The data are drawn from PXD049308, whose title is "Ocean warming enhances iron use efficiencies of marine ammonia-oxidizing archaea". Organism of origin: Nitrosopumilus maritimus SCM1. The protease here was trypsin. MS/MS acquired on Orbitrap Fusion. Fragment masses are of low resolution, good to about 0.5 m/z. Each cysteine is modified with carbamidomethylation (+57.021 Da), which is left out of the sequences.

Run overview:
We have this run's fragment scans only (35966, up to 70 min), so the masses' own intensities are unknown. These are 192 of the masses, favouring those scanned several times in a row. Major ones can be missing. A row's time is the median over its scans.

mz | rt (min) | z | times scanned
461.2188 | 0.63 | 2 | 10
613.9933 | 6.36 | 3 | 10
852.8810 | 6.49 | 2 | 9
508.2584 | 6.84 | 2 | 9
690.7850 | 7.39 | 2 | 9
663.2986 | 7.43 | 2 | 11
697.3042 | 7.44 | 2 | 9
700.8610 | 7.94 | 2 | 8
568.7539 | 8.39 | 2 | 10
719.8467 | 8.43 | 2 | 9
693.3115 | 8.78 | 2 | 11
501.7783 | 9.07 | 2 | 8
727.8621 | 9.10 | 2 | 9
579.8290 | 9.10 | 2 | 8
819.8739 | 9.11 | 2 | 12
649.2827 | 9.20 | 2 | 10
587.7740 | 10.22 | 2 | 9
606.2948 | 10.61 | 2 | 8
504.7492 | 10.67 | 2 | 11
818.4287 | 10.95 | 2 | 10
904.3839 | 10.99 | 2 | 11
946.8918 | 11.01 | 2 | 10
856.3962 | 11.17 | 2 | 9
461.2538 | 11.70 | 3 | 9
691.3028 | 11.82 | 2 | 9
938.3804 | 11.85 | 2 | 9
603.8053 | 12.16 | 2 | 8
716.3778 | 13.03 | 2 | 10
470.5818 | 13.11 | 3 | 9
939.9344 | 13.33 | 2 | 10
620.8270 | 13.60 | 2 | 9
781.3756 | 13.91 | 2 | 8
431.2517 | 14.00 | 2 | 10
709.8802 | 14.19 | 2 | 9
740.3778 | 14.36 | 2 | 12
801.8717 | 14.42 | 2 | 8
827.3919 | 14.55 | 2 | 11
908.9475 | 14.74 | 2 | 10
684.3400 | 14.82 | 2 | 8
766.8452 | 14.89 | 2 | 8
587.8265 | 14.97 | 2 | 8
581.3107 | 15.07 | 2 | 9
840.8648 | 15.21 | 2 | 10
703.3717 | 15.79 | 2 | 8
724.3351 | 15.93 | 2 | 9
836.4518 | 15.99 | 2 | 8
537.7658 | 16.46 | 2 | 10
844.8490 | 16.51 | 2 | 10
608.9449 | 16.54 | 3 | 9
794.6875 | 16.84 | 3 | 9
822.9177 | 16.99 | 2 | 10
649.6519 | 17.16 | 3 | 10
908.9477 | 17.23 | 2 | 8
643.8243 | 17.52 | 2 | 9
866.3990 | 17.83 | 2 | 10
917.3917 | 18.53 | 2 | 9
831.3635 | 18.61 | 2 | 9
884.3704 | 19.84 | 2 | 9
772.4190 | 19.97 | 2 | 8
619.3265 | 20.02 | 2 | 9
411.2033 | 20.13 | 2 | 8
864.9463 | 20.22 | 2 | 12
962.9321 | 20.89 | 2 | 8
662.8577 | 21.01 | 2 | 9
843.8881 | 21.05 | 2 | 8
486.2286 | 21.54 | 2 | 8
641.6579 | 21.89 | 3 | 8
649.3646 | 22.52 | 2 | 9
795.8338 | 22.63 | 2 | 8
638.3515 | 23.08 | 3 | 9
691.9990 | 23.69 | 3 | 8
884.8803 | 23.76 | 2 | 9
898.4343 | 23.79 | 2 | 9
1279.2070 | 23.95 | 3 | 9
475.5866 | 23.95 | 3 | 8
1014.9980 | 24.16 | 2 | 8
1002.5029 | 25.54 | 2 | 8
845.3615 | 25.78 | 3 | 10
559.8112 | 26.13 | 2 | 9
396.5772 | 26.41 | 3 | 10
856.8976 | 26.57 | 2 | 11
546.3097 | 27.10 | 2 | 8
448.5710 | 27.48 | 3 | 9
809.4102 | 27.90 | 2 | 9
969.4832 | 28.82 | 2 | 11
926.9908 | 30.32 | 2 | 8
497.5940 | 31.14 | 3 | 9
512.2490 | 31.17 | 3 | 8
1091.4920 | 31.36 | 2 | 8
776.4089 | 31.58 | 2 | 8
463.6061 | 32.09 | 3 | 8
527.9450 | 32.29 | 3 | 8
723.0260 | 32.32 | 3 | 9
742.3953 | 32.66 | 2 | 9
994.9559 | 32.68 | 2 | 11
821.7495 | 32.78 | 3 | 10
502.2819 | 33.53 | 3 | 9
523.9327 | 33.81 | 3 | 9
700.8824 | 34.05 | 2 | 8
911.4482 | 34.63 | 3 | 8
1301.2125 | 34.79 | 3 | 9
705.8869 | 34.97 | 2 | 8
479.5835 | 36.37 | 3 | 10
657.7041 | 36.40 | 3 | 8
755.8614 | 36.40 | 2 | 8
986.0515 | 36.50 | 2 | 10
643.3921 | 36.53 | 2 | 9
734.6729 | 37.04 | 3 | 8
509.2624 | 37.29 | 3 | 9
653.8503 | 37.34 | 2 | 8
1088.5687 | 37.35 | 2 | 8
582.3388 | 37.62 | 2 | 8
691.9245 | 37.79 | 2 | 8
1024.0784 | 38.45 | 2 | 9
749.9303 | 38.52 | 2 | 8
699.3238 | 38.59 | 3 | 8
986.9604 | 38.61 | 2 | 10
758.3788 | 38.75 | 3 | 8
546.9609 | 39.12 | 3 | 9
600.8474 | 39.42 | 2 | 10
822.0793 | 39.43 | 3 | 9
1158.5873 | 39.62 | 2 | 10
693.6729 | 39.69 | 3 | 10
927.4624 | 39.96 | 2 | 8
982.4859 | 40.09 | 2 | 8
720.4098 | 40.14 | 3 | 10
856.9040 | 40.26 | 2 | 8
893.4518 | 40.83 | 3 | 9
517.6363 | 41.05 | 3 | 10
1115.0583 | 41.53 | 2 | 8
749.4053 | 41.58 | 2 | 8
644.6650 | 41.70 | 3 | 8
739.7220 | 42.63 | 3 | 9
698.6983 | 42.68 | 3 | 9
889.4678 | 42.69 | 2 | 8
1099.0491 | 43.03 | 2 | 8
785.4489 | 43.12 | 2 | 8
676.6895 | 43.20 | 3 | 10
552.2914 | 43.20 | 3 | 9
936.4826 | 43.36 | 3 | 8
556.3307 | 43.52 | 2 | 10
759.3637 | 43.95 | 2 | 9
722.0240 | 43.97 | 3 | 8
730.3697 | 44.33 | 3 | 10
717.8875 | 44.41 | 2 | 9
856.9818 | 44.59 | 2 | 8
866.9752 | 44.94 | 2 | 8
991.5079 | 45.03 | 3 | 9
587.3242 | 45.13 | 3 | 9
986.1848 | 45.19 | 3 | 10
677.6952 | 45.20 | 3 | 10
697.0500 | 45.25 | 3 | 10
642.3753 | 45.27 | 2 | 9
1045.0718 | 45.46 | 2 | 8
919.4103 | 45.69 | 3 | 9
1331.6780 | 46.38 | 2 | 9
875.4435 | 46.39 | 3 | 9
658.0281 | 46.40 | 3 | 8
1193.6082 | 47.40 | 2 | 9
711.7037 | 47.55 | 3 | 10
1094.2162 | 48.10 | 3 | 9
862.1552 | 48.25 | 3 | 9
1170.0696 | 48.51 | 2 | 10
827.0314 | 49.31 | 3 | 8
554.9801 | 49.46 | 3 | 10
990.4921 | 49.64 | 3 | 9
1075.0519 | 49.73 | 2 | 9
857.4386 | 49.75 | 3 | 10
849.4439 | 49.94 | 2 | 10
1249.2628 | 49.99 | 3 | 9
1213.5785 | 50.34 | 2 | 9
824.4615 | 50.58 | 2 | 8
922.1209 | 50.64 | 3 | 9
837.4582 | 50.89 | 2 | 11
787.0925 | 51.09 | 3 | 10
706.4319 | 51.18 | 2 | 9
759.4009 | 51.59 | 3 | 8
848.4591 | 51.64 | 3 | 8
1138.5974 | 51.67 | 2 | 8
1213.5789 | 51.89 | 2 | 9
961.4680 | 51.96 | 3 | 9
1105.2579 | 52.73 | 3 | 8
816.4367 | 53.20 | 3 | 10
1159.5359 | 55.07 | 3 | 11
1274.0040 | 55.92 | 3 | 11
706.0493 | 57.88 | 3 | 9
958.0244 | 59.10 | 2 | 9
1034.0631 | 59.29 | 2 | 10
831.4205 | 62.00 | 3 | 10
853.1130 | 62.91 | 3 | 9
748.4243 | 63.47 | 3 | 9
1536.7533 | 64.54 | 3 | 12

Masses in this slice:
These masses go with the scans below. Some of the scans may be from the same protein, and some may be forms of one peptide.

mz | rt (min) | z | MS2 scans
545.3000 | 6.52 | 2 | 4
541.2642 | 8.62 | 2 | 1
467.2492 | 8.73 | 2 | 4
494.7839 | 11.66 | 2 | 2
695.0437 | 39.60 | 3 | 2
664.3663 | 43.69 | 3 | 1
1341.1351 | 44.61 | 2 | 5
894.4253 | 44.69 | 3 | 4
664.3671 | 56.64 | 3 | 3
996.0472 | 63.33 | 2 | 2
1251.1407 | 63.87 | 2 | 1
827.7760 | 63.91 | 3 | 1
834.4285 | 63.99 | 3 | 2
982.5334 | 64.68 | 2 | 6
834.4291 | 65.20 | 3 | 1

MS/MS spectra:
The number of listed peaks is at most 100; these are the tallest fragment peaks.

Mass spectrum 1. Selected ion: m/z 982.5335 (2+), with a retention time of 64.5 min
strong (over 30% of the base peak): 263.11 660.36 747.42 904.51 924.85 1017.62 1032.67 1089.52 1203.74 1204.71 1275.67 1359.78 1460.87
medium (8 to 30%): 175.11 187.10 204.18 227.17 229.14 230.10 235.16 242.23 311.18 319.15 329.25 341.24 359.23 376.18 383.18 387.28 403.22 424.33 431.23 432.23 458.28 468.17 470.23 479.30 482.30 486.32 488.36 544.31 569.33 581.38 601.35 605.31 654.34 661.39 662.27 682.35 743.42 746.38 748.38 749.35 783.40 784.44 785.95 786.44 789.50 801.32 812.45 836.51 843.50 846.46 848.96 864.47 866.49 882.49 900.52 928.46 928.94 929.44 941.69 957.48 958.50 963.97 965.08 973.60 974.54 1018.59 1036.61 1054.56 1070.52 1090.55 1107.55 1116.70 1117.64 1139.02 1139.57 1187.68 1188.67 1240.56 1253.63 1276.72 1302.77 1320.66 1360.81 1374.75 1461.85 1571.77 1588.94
Fragment ions:
ion	m/z
y1 +R	175.11
y3 +LV	387.28
y4 +T	488.36
y5 +I	601.35
y7 +GM	789.50
y8 +D	904.51
y9 +I	1017.62
y10 +V	1116.70
y11 +S	1203.74
y12 +V	1302.77
y13 +G	1359.78
y14 +T	1460.87
y15 +Q	1588.94
y17²⁺ +FI	924.85
b2 +DF	263.11
b3 +I	376.18
b5 +QT	605.31
b4-H2O	486.32
b7-H2O	743.42
b9-H2O	929.44
a2	235.16
precursor-H2O²⁺	973.60
y9 iso1	1018.59
y10 iso1	1117.64
y11 iso1	1204.71
y13 iso1	1360.81
y14 iso1	1461.85
Putative peptide: DFIQTGVSVIDGMITLVR
How sure: very high
From: A-type ATP synthase subunit B (atpB, A9A2Q9)

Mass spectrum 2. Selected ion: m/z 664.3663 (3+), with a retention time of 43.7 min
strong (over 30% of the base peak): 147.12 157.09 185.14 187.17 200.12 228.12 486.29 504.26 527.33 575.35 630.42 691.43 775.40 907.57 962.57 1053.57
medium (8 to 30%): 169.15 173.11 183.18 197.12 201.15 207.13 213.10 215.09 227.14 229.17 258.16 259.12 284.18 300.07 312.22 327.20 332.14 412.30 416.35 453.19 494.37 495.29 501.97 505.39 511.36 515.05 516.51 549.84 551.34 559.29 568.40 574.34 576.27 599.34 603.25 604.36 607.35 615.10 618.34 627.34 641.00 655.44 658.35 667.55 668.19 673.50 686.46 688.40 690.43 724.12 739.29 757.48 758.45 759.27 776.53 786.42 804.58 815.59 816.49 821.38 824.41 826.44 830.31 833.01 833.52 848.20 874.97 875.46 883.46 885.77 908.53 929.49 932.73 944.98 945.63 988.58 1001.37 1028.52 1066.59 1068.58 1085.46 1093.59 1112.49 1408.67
Fragment ions:
ion	m/z
y1 +K	147.12
y3 +NA	332.14
y5 +AT	504.26
y6 +A	575.35
y7 +I	688.40
y8 +S	775.40
y12²⁺	574.34
y14²⁺ +EG	667.55
b2 +AI	185.14
b3 +V	284.18
b4 +Q	412.30
b5 +V	511.36
b6 +F	658.35
y2-H2O	200.12
y5-H2O	486.29
b8-H2O	826.44
a2	157.09
a6	630.42
y10 or b9	945.63
y5 iso1	505.39
y6 iso1	576.27
y8 iso1	776.53
Putative peptide: AIVQVFEGTTGLSIAATNAK
How sure: very high
From: A-type ATP synthase subunit B (atpB, A9A2Q9)

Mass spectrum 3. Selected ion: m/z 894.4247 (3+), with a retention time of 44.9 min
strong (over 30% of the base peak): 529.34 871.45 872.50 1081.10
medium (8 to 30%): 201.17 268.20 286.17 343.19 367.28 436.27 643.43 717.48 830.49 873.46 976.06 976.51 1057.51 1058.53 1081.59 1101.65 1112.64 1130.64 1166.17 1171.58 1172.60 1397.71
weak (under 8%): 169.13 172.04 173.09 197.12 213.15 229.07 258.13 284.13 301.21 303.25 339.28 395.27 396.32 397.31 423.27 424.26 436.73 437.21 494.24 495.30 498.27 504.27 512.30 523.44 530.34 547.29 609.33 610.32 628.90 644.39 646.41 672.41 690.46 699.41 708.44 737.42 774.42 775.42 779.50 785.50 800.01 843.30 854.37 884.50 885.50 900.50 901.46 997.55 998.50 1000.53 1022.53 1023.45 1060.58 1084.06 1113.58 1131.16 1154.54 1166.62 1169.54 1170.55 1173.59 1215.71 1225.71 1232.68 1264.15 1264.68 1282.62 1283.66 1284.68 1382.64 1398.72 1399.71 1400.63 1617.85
Fragment ions:
ion	m/z
y2 +QR	303.25
y4 +PE	529.34
y5 +N	643.43
y6 +M	774.42
y7 +P	871.45
y7²⁺	436.27
y8 +E	1000.53
y9 +G	1057.51
y10 +N	1171.58
y14²⁺	830.49
b3 +DGL	286.17
b5 +PD	498.27
b7 +PI	708.44
b8 +A	779.50
b10 +DQ	1022.53
b11 +F	1169.54
b12 +I	1282.62
b13 +D	1397.71
b13²⁺	699.41
y10-NH3	1154.54
y12-NH3	1382.64
b3-H2O	268.20
b12-H2O	1264.68
a3	258.13
y4 iso1	530.34
y5 iso1	644.39
y6 iso1	775.42
y7 iso1	872.50
b10 iso1	1023.45
y9 iso1	1058.53
b11 iso1	1170.55
b13 iso1	1398.72
Putative peptide: DGLPDPIADQFIDINGEPMNPEQR
How sure: very high
From: A-type ATP synthase subunit B (atpB, A9A2Q9)

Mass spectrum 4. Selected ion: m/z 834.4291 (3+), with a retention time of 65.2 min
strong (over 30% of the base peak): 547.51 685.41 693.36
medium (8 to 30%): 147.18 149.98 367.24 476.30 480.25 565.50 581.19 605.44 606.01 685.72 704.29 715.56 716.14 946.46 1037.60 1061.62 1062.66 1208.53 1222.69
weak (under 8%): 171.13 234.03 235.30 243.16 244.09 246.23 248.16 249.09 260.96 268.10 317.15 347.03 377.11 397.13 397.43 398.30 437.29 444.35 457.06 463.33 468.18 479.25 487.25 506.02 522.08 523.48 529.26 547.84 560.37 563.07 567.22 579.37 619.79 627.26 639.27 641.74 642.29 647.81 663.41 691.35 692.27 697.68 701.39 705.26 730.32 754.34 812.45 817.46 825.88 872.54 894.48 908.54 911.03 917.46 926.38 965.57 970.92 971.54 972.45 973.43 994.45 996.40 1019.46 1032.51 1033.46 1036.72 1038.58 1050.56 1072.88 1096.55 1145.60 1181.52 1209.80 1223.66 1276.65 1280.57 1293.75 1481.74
Fragment ions:
ion	m/z
y1 +K	147.18
y2 +T	248.16
y3 +E	377.11
y4 +V	476.30
y5 +E	605.44
y6 +V	704.29
y7 +L	817.46
y8 +E	946.46
y9 +D	1061.62
y10 +F	1208.53
b3 +GPL	268.10
b4 +V	367.24
b5 +I	480.25
b6 +V	579.37
b9 +DDV	908.54
b10 +E	1037.60
b13 +NAA	1293.75
b12 or y22²⁺	1222.69
b10 iso1	1038.58
y9 iso1	1062.66
Putative peptide: GPLVIVDDVENAAFDELVEVETK
How sure: very high
From: A-type ATP synthase subunit B (atpB, A9A2Q9)

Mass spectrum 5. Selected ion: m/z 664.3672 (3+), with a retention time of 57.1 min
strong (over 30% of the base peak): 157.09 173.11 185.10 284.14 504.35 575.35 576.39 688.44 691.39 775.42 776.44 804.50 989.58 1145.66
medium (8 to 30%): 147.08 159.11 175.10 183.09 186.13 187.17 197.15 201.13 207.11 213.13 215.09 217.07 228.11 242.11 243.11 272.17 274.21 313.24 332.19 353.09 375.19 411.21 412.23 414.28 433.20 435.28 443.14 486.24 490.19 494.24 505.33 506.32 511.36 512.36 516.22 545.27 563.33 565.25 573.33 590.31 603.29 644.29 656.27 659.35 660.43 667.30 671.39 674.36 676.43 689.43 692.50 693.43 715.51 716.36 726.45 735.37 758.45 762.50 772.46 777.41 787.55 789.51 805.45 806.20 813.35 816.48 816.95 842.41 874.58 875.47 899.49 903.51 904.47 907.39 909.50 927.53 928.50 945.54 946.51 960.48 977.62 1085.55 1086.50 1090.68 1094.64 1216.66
The same precursor as scan 2, but 13 min later. Shared peaks include scan 2's b5, y1, y3, y5, y6, y7, y8 and y14²⁺.
Fragment ions:
ion	m/z
y1 +K	147.08
y3 +NA	332.19
y4 +T	433.20
y5 +A	504.35
y6 +A	575.35
y7 +I	688.44
y8 +S	775.42
y14²⁺	667.30
y19²⁺	960.48
b2 +AI	185.10
b3 +V	284.14
b4 +Q	412.23
b5 +V	511.36
b7 +FE	787.55
b12	1216.66
y2-NH3	201.13
y5-H2O	486.24
y7-NH3	671.39
y8-NH3	758.45
b11-H2O	1085.55
a2	157.09
a8	816.48
b9-H2O or y10-H2O	927.53
b9 or y10	945.54
y6 iso1	576.39
y7 iso1	689.43
y8 iso1	776.44
Putative peptide: AIVQVFEGTTGLSIAATNAK
How sure: very high
From: A-type ATP synthase subunit B (atpB, A9A2Q9)

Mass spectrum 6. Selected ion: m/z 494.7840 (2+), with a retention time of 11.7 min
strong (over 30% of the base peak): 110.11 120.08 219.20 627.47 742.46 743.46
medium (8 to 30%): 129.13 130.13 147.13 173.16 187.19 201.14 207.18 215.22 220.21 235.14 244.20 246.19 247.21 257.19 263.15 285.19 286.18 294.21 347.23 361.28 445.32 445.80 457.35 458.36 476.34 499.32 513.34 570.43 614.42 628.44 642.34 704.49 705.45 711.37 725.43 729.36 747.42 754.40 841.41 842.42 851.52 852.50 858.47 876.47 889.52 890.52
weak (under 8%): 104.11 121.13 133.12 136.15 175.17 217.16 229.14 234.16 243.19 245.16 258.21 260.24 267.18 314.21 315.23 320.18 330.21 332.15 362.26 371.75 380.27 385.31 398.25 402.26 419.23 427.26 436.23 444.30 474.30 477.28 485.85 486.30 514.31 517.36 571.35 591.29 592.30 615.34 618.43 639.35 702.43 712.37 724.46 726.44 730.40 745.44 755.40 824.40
Fragment ions:
ion	m/z
y1 +K	147.13
y2 +P	244.20
y4 +GR	457.35
y5 +L	570.43
y6 +G	627.47
y6²⁺	314.21
y7 +D	742.46
y7²⁺	371.75
y8 +F	889.52
y8²⁺	445.32
b2 +VF	247.21
b3 +D	362.26
b4 +G	419.23
b7 +LGR	745.44
y1-H2O	129.13
y7-H2O	724.46
y7-NH3	725.43
b8-H2O	824.40
a2	219.20
immonium F	120.08
y4 iso1	458.36
y6 iso1	628.44
y7-NH3 iso1	726.44
y7 iso1	743.46
y8 iso1	890.52
Putative peptide: VFDGLGRPK
How sure: very high
From: A-type ATP synthase subunit B (atpB, A9A2Q9)

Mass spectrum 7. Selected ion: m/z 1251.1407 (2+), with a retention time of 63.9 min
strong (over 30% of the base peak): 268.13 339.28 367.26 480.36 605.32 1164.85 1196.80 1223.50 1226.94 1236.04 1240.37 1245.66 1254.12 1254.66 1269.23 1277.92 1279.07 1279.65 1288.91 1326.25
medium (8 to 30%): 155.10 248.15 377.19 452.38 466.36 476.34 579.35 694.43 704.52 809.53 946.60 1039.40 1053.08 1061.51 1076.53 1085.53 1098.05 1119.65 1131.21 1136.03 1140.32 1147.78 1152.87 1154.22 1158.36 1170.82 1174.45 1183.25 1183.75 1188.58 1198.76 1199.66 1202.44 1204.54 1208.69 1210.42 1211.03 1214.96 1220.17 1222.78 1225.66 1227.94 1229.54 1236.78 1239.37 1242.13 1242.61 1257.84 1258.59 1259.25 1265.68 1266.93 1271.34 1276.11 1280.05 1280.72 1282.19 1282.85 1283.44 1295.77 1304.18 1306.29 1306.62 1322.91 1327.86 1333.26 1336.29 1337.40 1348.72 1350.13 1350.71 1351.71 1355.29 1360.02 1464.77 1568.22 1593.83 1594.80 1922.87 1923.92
Same neutral mass as scan 4, in a different charge state. Shared peaks include scan 4's y2, y3, y4, y5, y6, y8, y9 and y10.
Fragment ions:
ion	m/z
y2 +TK	248.15
y3 +E	377.19
y4 +V	476.34
y5 +E	605.32
y6 +V	704.52
y8 +EL	946.60
y9 +D	1061.51
y10 +F	1208.69
y11 +A	1279.65
y12 +A	1350.71
y13 +N	1464.77
y14 +E	1593.83
y17 +DDV	1922.87
b2 +GP	155.10
b3 +L	268.13
b4 +V	367.26
b5 +I	480.36
b6 +V	579.35
b7 +D	694.43
b8 +D	809.53
b12-H2O	1204.54
a4	339.28
a5	452.38
a13	1265.68
y22²⁺ or b12	1222.78
precursor-H2O²⁺	1242.13
y14 iso1	1594.80
y17 iso1	1923.92
Putative peptide: GPLVIVDDVENAAFDELVEVETK
How sure: very high
From: A-type ATP synthase subunit B (atpB, A9A2Q9)

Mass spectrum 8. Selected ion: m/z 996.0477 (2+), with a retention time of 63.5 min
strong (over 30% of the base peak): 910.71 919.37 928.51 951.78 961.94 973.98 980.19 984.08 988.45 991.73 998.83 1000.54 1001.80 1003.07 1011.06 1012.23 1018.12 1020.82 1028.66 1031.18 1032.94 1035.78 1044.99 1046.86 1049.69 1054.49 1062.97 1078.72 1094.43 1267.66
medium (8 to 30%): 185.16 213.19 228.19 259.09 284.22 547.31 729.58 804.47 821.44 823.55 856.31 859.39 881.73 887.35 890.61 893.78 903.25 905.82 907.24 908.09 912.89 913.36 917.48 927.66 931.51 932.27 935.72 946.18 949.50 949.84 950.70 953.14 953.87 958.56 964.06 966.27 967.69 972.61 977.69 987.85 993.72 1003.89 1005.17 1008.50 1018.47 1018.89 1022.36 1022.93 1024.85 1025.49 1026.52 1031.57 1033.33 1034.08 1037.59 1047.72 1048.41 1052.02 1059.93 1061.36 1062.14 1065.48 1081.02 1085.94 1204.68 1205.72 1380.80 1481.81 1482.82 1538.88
Fragment ions:
ion	m/z
y11	1046.86
y13 +GT	1204.68
b2 +AI	185.16
b3 +V	284.22
a9	917.48
y11 iso1	1047.72
Putative peptide: AIVQVFEGTTGLSIAATNAK
How sure: low
From: A-type ATP synthase subunit B (atpB, A9A2Q9), if the peptide is right

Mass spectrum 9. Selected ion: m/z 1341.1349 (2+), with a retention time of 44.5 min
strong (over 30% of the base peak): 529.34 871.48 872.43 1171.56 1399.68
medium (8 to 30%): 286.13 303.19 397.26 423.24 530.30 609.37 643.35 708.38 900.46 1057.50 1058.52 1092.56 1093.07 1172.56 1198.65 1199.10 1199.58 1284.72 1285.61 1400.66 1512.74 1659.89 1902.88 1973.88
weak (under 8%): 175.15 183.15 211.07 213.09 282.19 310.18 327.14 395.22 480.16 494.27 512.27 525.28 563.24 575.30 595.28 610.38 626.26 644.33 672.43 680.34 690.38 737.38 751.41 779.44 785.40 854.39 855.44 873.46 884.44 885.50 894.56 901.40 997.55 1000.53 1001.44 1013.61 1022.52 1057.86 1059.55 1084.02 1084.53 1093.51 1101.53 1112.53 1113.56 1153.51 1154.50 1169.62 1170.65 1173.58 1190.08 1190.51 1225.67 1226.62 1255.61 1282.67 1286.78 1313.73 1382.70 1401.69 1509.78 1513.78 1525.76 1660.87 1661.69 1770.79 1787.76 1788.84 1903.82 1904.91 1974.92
Same neutral mass as scan 3, in a different charge state and at about the same time. Recurring here: that scan's b12, y2, y4, y5, y7, y8, y9 and y10.
Fragment ions:
ion	m/z
y1 +R	175.15
y2 +Q	303.19
y4 +PE	529.34
y5 +N	643.35
y7 +PM	871.48
y8 +E	1000.53
y9 +G	1057.50
y10 +N	1171.56
y11 +I	1284.72
y12 +D	1399.68
y13 +I	1512.74
y14 +F	1659.89
y16 +DQ	1902.88
y17 +A	1973.88
y19²⁺ +PI	1092.56
y21²⁺ +PD	1198.65
b3 +DGL	286.13
b6 +PDP	595.28
b7 +I	708.38
b8 +A	779.44
b10 +DQ	1022.52
b11 +F	1169.62
b12 +I	1282.67
y4-NH3	512.27
y5-NH3	626.26
y7-NH3	854.39
y10-H2O	1153.51
y10-NH3	1154.50
y12-NH3	1382.70
y15-NH3	1770.79
b5-H2O	480.16
b7-H2O	690.38
a7	680.34
a8	751.41
y4 iso1	530.30
y5 iso1	644.33
y7-NH3 iso1	855.44
y7 iso1	872.43
y8 iso1	1001.44
b11 iso1	1170.65
y10 iso1	1172.56
y11 iso1	1285.61
y12 iso1	1400.66
y13 iso1	1513.78
y14 iso1	1660.87
y16 iso1	1903.82
y17 iso1	1974.92
Putative peptide: DGLPDPIADQFIDINGEPMNPEQR
How sure: very high
From: A-type ATP synthase subunit B (atpB, A9A2Q9)

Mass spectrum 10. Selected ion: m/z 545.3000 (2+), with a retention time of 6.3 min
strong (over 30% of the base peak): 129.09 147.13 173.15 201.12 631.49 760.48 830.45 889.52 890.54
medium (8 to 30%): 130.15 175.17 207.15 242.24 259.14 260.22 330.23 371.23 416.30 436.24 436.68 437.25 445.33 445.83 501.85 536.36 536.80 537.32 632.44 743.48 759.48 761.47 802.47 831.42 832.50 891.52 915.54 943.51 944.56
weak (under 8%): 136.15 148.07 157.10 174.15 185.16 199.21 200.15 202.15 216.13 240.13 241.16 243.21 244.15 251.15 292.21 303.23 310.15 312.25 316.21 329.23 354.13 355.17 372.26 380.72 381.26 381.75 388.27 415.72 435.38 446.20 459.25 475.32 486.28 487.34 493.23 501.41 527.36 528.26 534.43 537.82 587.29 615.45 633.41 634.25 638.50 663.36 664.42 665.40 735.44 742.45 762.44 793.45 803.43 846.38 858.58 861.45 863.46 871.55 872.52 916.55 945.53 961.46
Fragment ions: nothing assigned
Putative peptide: no confident match

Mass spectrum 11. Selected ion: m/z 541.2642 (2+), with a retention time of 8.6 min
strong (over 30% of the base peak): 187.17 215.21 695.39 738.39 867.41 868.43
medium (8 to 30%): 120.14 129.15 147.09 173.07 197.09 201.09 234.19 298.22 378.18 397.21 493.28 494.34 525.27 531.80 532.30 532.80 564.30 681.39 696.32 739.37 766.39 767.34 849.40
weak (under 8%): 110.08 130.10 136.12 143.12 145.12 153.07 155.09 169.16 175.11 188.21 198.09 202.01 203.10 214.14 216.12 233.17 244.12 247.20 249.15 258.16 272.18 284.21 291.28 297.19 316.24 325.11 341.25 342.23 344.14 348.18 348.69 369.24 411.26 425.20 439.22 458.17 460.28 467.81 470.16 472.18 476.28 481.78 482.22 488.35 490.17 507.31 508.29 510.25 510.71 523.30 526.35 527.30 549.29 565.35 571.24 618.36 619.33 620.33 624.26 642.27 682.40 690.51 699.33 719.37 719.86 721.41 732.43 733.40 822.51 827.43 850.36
Fragment ions:
ion	m/z
y1 +K	147.09
y2 +S	234.19
y3 +Y	397.21
y4 +Q	525.27
y5 +V	624.26
y6 +G	681.39
y7 +G	738.39
y8 +E	867.41
b2 +[Acetyl]-TA	215.21
b3 +E	344.14
b5 +GG	458.17
y1-H2O	129.15
y8-H2O	849.40
b2-H2O	197.09
a2	187.17
a3	316.24
precursor-H2O²⁺	532.30
immonium Y	136.12
y4 iso1	526.35
y6 iso1	682.40
y7 iso1	739.37
y8 iso1	868.43
Putative peptide: [Acetyl]-TAEGGVQYSK
How sure: very high
From: A-type ATP synthase subunit B (atpB, A9A2Q9)

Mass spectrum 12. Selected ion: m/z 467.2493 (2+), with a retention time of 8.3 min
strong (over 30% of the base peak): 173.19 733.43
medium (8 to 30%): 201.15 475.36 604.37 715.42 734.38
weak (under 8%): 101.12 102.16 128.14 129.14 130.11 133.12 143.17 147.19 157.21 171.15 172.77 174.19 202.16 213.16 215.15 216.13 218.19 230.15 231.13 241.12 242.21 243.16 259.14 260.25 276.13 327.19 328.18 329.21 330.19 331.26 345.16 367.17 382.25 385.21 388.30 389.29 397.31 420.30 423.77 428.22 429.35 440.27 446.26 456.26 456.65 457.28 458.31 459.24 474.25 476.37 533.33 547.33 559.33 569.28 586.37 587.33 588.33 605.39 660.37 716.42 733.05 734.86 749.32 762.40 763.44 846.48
Fragment ions:
ion	m/z
y1 +K	147.19
y2 +L	260.25
y3 +A	331.26
y4 +G	388.30
y5 +S	475.36
y6 +E	604.37
y7 +E	733.43
b2 +SL	201.15
b3 +E	330.19
y1-H2O	129.14
y2-NH3	243.16
y6-H2O	586.37
y7-H2O	715.42
a2	173.19
y4 iso1	389.29
y5 iso1	476.37
y6 iso1	605.39
y7 iso1	734.38
Putative peptide: SLEESGALK
How sure: very high
From: A-type ATP synthase subunit B (atpB, A9A2Q9)

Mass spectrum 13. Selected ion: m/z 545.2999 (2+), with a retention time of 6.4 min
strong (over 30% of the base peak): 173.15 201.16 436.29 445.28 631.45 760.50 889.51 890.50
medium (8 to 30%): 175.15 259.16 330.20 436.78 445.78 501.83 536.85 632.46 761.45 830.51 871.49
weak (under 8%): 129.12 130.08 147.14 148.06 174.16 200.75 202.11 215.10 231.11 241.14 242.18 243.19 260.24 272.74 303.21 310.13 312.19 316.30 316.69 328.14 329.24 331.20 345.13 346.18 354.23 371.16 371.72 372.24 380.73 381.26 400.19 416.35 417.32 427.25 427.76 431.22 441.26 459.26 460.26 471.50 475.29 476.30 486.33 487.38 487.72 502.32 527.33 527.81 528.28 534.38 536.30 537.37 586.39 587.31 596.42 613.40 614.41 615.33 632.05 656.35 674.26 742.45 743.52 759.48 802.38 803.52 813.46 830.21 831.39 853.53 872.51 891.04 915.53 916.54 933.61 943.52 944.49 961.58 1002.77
Against scan 12, the neutral mass is about 156.10 Da heavier. Shared peaks include scan 12's b2 and b3. Shifted by that mass: that scan's y1 to 303.21 (y2 here), y2 to 416.35 (y3 here), y3 to 487.38 (y4 here), y5 to 631.45 (y6 here), y6 to 760.50 (y7 here).
Fragment ions:
ion	m/z
y1 +R	175.15
y2 +K	303.21
y3 +L	416.35
y4 +A	487.38
y6 +SG	631.45
y6²⁺	316.30
y7 +E	760.50
y7²⁺	380.73
y8 +E	889.51
y8²⁺	445.28
y9²⁺ +L	501.83
b2 +SL	201.16
b3 +E	330.20
b4 +E	459.26
b9	915.53
y5-NH3	527.33
y6-NH3	614.41
y7-H2O	742.45
y8-H2O	871.49
y8-H2O²⁺	436.29
a2	173.15
precursor-H2O²⁺	536.30
y3 iso1	417.32
b4 iso1	460.26
y7-H2O iso1	743.52
y7 iso1	761.45
y8 iso1	890.50
b9 iso1	916.54
Putative peptide: SLEESGALKR
How sure: very high
From: A-type ATP synthase subunit B (atpB, A9A2Q9)

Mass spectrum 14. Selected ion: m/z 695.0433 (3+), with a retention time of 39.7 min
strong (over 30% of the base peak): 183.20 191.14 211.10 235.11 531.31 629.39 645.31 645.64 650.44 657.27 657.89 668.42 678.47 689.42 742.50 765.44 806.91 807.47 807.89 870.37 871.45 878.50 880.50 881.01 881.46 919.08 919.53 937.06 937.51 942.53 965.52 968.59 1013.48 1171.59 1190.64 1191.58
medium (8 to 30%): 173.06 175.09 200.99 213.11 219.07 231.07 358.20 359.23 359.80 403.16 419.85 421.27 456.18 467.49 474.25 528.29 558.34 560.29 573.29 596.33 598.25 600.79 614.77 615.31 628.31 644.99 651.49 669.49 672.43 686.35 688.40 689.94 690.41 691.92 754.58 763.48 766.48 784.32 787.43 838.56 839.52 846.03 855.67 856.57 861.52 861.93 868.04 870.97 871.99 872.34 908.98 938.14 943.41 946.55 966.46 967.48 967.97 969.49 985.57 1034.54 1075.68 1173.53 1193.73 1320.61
Fragment ions:
ion	m/z
y1 +R	175.09
y3 +IA	359.23
y6 +AAQ	629.39
y7 +L	742.50
y8 +L	855.67
y11 +SHN	1193.73
y16²⁺	806.91
y17²⁺ +F	880.50
y18²⁺ +I	937.06
y19²⁺ +P	985.57
b2 +LP	211.10
b6	615.31
b12²⁺	614.77
b18²⁺	919.53
y8-NH3	838.56
a2	183.20
y5 or b5	558.34
b15-H2O²⁺ or y15-H2O²⁺	754.58
y15²⁺ or b15²⁺	763.48
precursor-H2O³⁺	689.42
Putative peptide: LPIFSGSGMSHNLLAAQIAR
How sure: very high
From: A-type ATP synthase subunit B (atpB, A9A2Q9)

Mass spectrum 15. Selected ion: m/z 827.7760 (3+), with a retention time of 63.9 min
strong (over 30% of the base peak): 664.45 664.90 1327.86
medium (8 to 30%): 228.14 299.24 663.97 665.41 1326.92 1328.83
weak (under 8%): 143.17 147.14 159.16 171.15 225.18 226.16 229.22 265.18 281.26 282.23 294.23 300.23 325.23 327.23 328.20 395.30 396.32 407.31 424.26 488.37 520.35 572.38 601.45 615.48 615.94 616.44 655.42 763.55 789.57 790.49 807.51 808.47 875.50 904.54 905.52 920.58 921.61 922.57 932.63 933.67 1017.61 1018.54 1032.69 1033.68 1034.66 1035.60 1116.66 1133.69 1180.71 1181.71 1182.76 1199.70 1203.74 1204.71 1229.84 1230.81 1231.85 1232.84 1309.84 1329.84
Compared with scan 1, the neutral mass is about 517.25 Da heavier. Recurring here: that scan's y8, y9 and y11.
Fragment ions:
ion	m/z
y8	904.54
y9 +I	1017.61
y11 +SV	1203.74
b5-NH3	616.44
y8 iso1	905.52
y9 iso1	1018.54
y11 iso1	1204.71
Putative peptide: EYPKDFIQTGVSVIDGMITLVR
How sure: high
From: A-type ATP synthase subunit B (atpB, A9A2Q9)

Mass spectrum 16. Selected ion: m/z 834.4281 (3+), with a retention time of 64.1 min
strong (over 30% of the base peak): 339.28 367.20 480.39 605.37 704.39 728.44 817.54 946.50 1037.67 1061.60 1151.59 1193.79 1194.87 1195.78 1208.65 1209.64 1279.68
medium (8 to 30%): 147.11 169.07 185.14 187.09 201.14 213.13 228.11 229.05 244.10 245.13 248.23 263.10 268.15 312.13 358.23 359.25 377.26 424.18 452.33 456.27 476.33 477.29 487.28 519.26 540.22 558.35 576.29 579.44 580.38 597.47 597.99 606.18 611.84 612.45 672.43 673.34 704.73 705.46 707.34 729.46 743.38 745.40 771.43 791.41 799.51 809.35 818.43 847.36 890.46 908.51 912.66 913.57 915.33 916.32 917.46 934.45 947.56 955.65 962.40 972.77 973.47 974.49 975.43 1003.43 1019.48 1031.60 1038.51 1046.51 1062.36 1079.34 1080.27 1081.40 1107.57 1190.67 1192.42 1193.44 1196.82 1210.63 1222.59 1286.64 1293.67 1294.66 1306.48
The same precursor as scan 4. Shared peaks include scan 4's y3, y4, y5, y6, y7, y8, y9 and y10.
Fragment ions:
ion	m/z
y1 +K	147.11
y2 +T	248.23
y3 +E	377.26
y4 +V	476.33
y5 +E	605.37
y6 +V	704.39
y7 +L	817.54
y8 +E	946.50
y9 +D	1061.60
y10 +F	1208.65
y11 +A	1279.68
b3 +GPL	268.15
b4 +V	367.20
b5 +I	480.39
b6 +V	579.44
b9 +DDV	908.51
b10 +E	1037.67
b11 +N	1151.59
b11²⁺	576.29
b12²⁺ +A	611.84
b13 +A	1293.67
y7-H2O	799.51
y10-H2O	1190.67
a5	452.33
b17-H2O²⁺ or b9-H2O	890.46
b12 or y22²⁺	1222.59
b6 iso1	580.38
y5 iso1	606.18
y7 iso1	818.43
y8 iso1	947.56
b10 iso1	1038.51
y10 iso1	1209.64
b13 iso1	1294.66
Putative peptide: GPLVIVDDVENAAFDELVEVETK
How sure: very high
From: A-type ATP synthase subunit B (atpB, A9A2Q9)

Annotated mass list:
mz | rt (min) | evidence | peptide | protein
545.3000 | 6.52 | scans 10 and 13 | SLEESGALKR | atpB
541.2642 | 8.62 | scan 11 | [Acetyl]-TAEGGVQYSK | atpB
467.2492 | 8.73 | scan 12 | SLEESGALK | atpB
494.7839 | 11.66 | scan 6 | VFDGLGRPK | atpB
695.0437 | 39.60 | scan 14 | LPIFSGSGMSHNLLAAQIAR | atpB
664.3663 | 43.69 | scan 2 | AIVQVFEGTTGLSIAATNAK | atpB
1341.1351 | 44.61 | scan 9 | DGLPDPIADQFIDINGEPMNPEQR | atpB
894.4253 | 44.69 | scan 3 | DGLPDPIADQFIDINGEPMNPEQR | atpB
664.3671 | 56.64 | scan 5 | AIVQVFEGTTGLSIAATNAK | atpB
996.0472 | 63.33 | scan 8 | AIVQVFEGTTGLSIAATNAK (uncertain) | atpB, if the peptide is right
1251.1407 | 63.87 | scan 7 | GPLVIVDDVENAAFDELVEVETK | atpB
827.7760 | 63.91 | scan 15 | EYPKDFIQTGVSVIDGMITLVR | atpB
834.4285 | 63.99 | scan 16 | GPLVIVDDVENAAFDELVEVETK | atpB
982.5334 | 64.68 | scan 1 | DFIQTGVSVIDGMITLVR | atpB
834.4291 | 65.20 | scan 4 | GPLVIVDDVENAAFDELVEVETK | atpB

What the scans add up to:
- Scans 1, 2, 3, 4, 5, 6, 7, 9, 11, 12, 13, 14, 15 and 16: 10 peptides of A-type ATP synthase subunit B (atpB, A9A2Q9). These scans cover residues 2-11, 17-39, 56-75, 93-147, 151-170 and 201-210 of its 461 residues. Scan 8 may belong here too.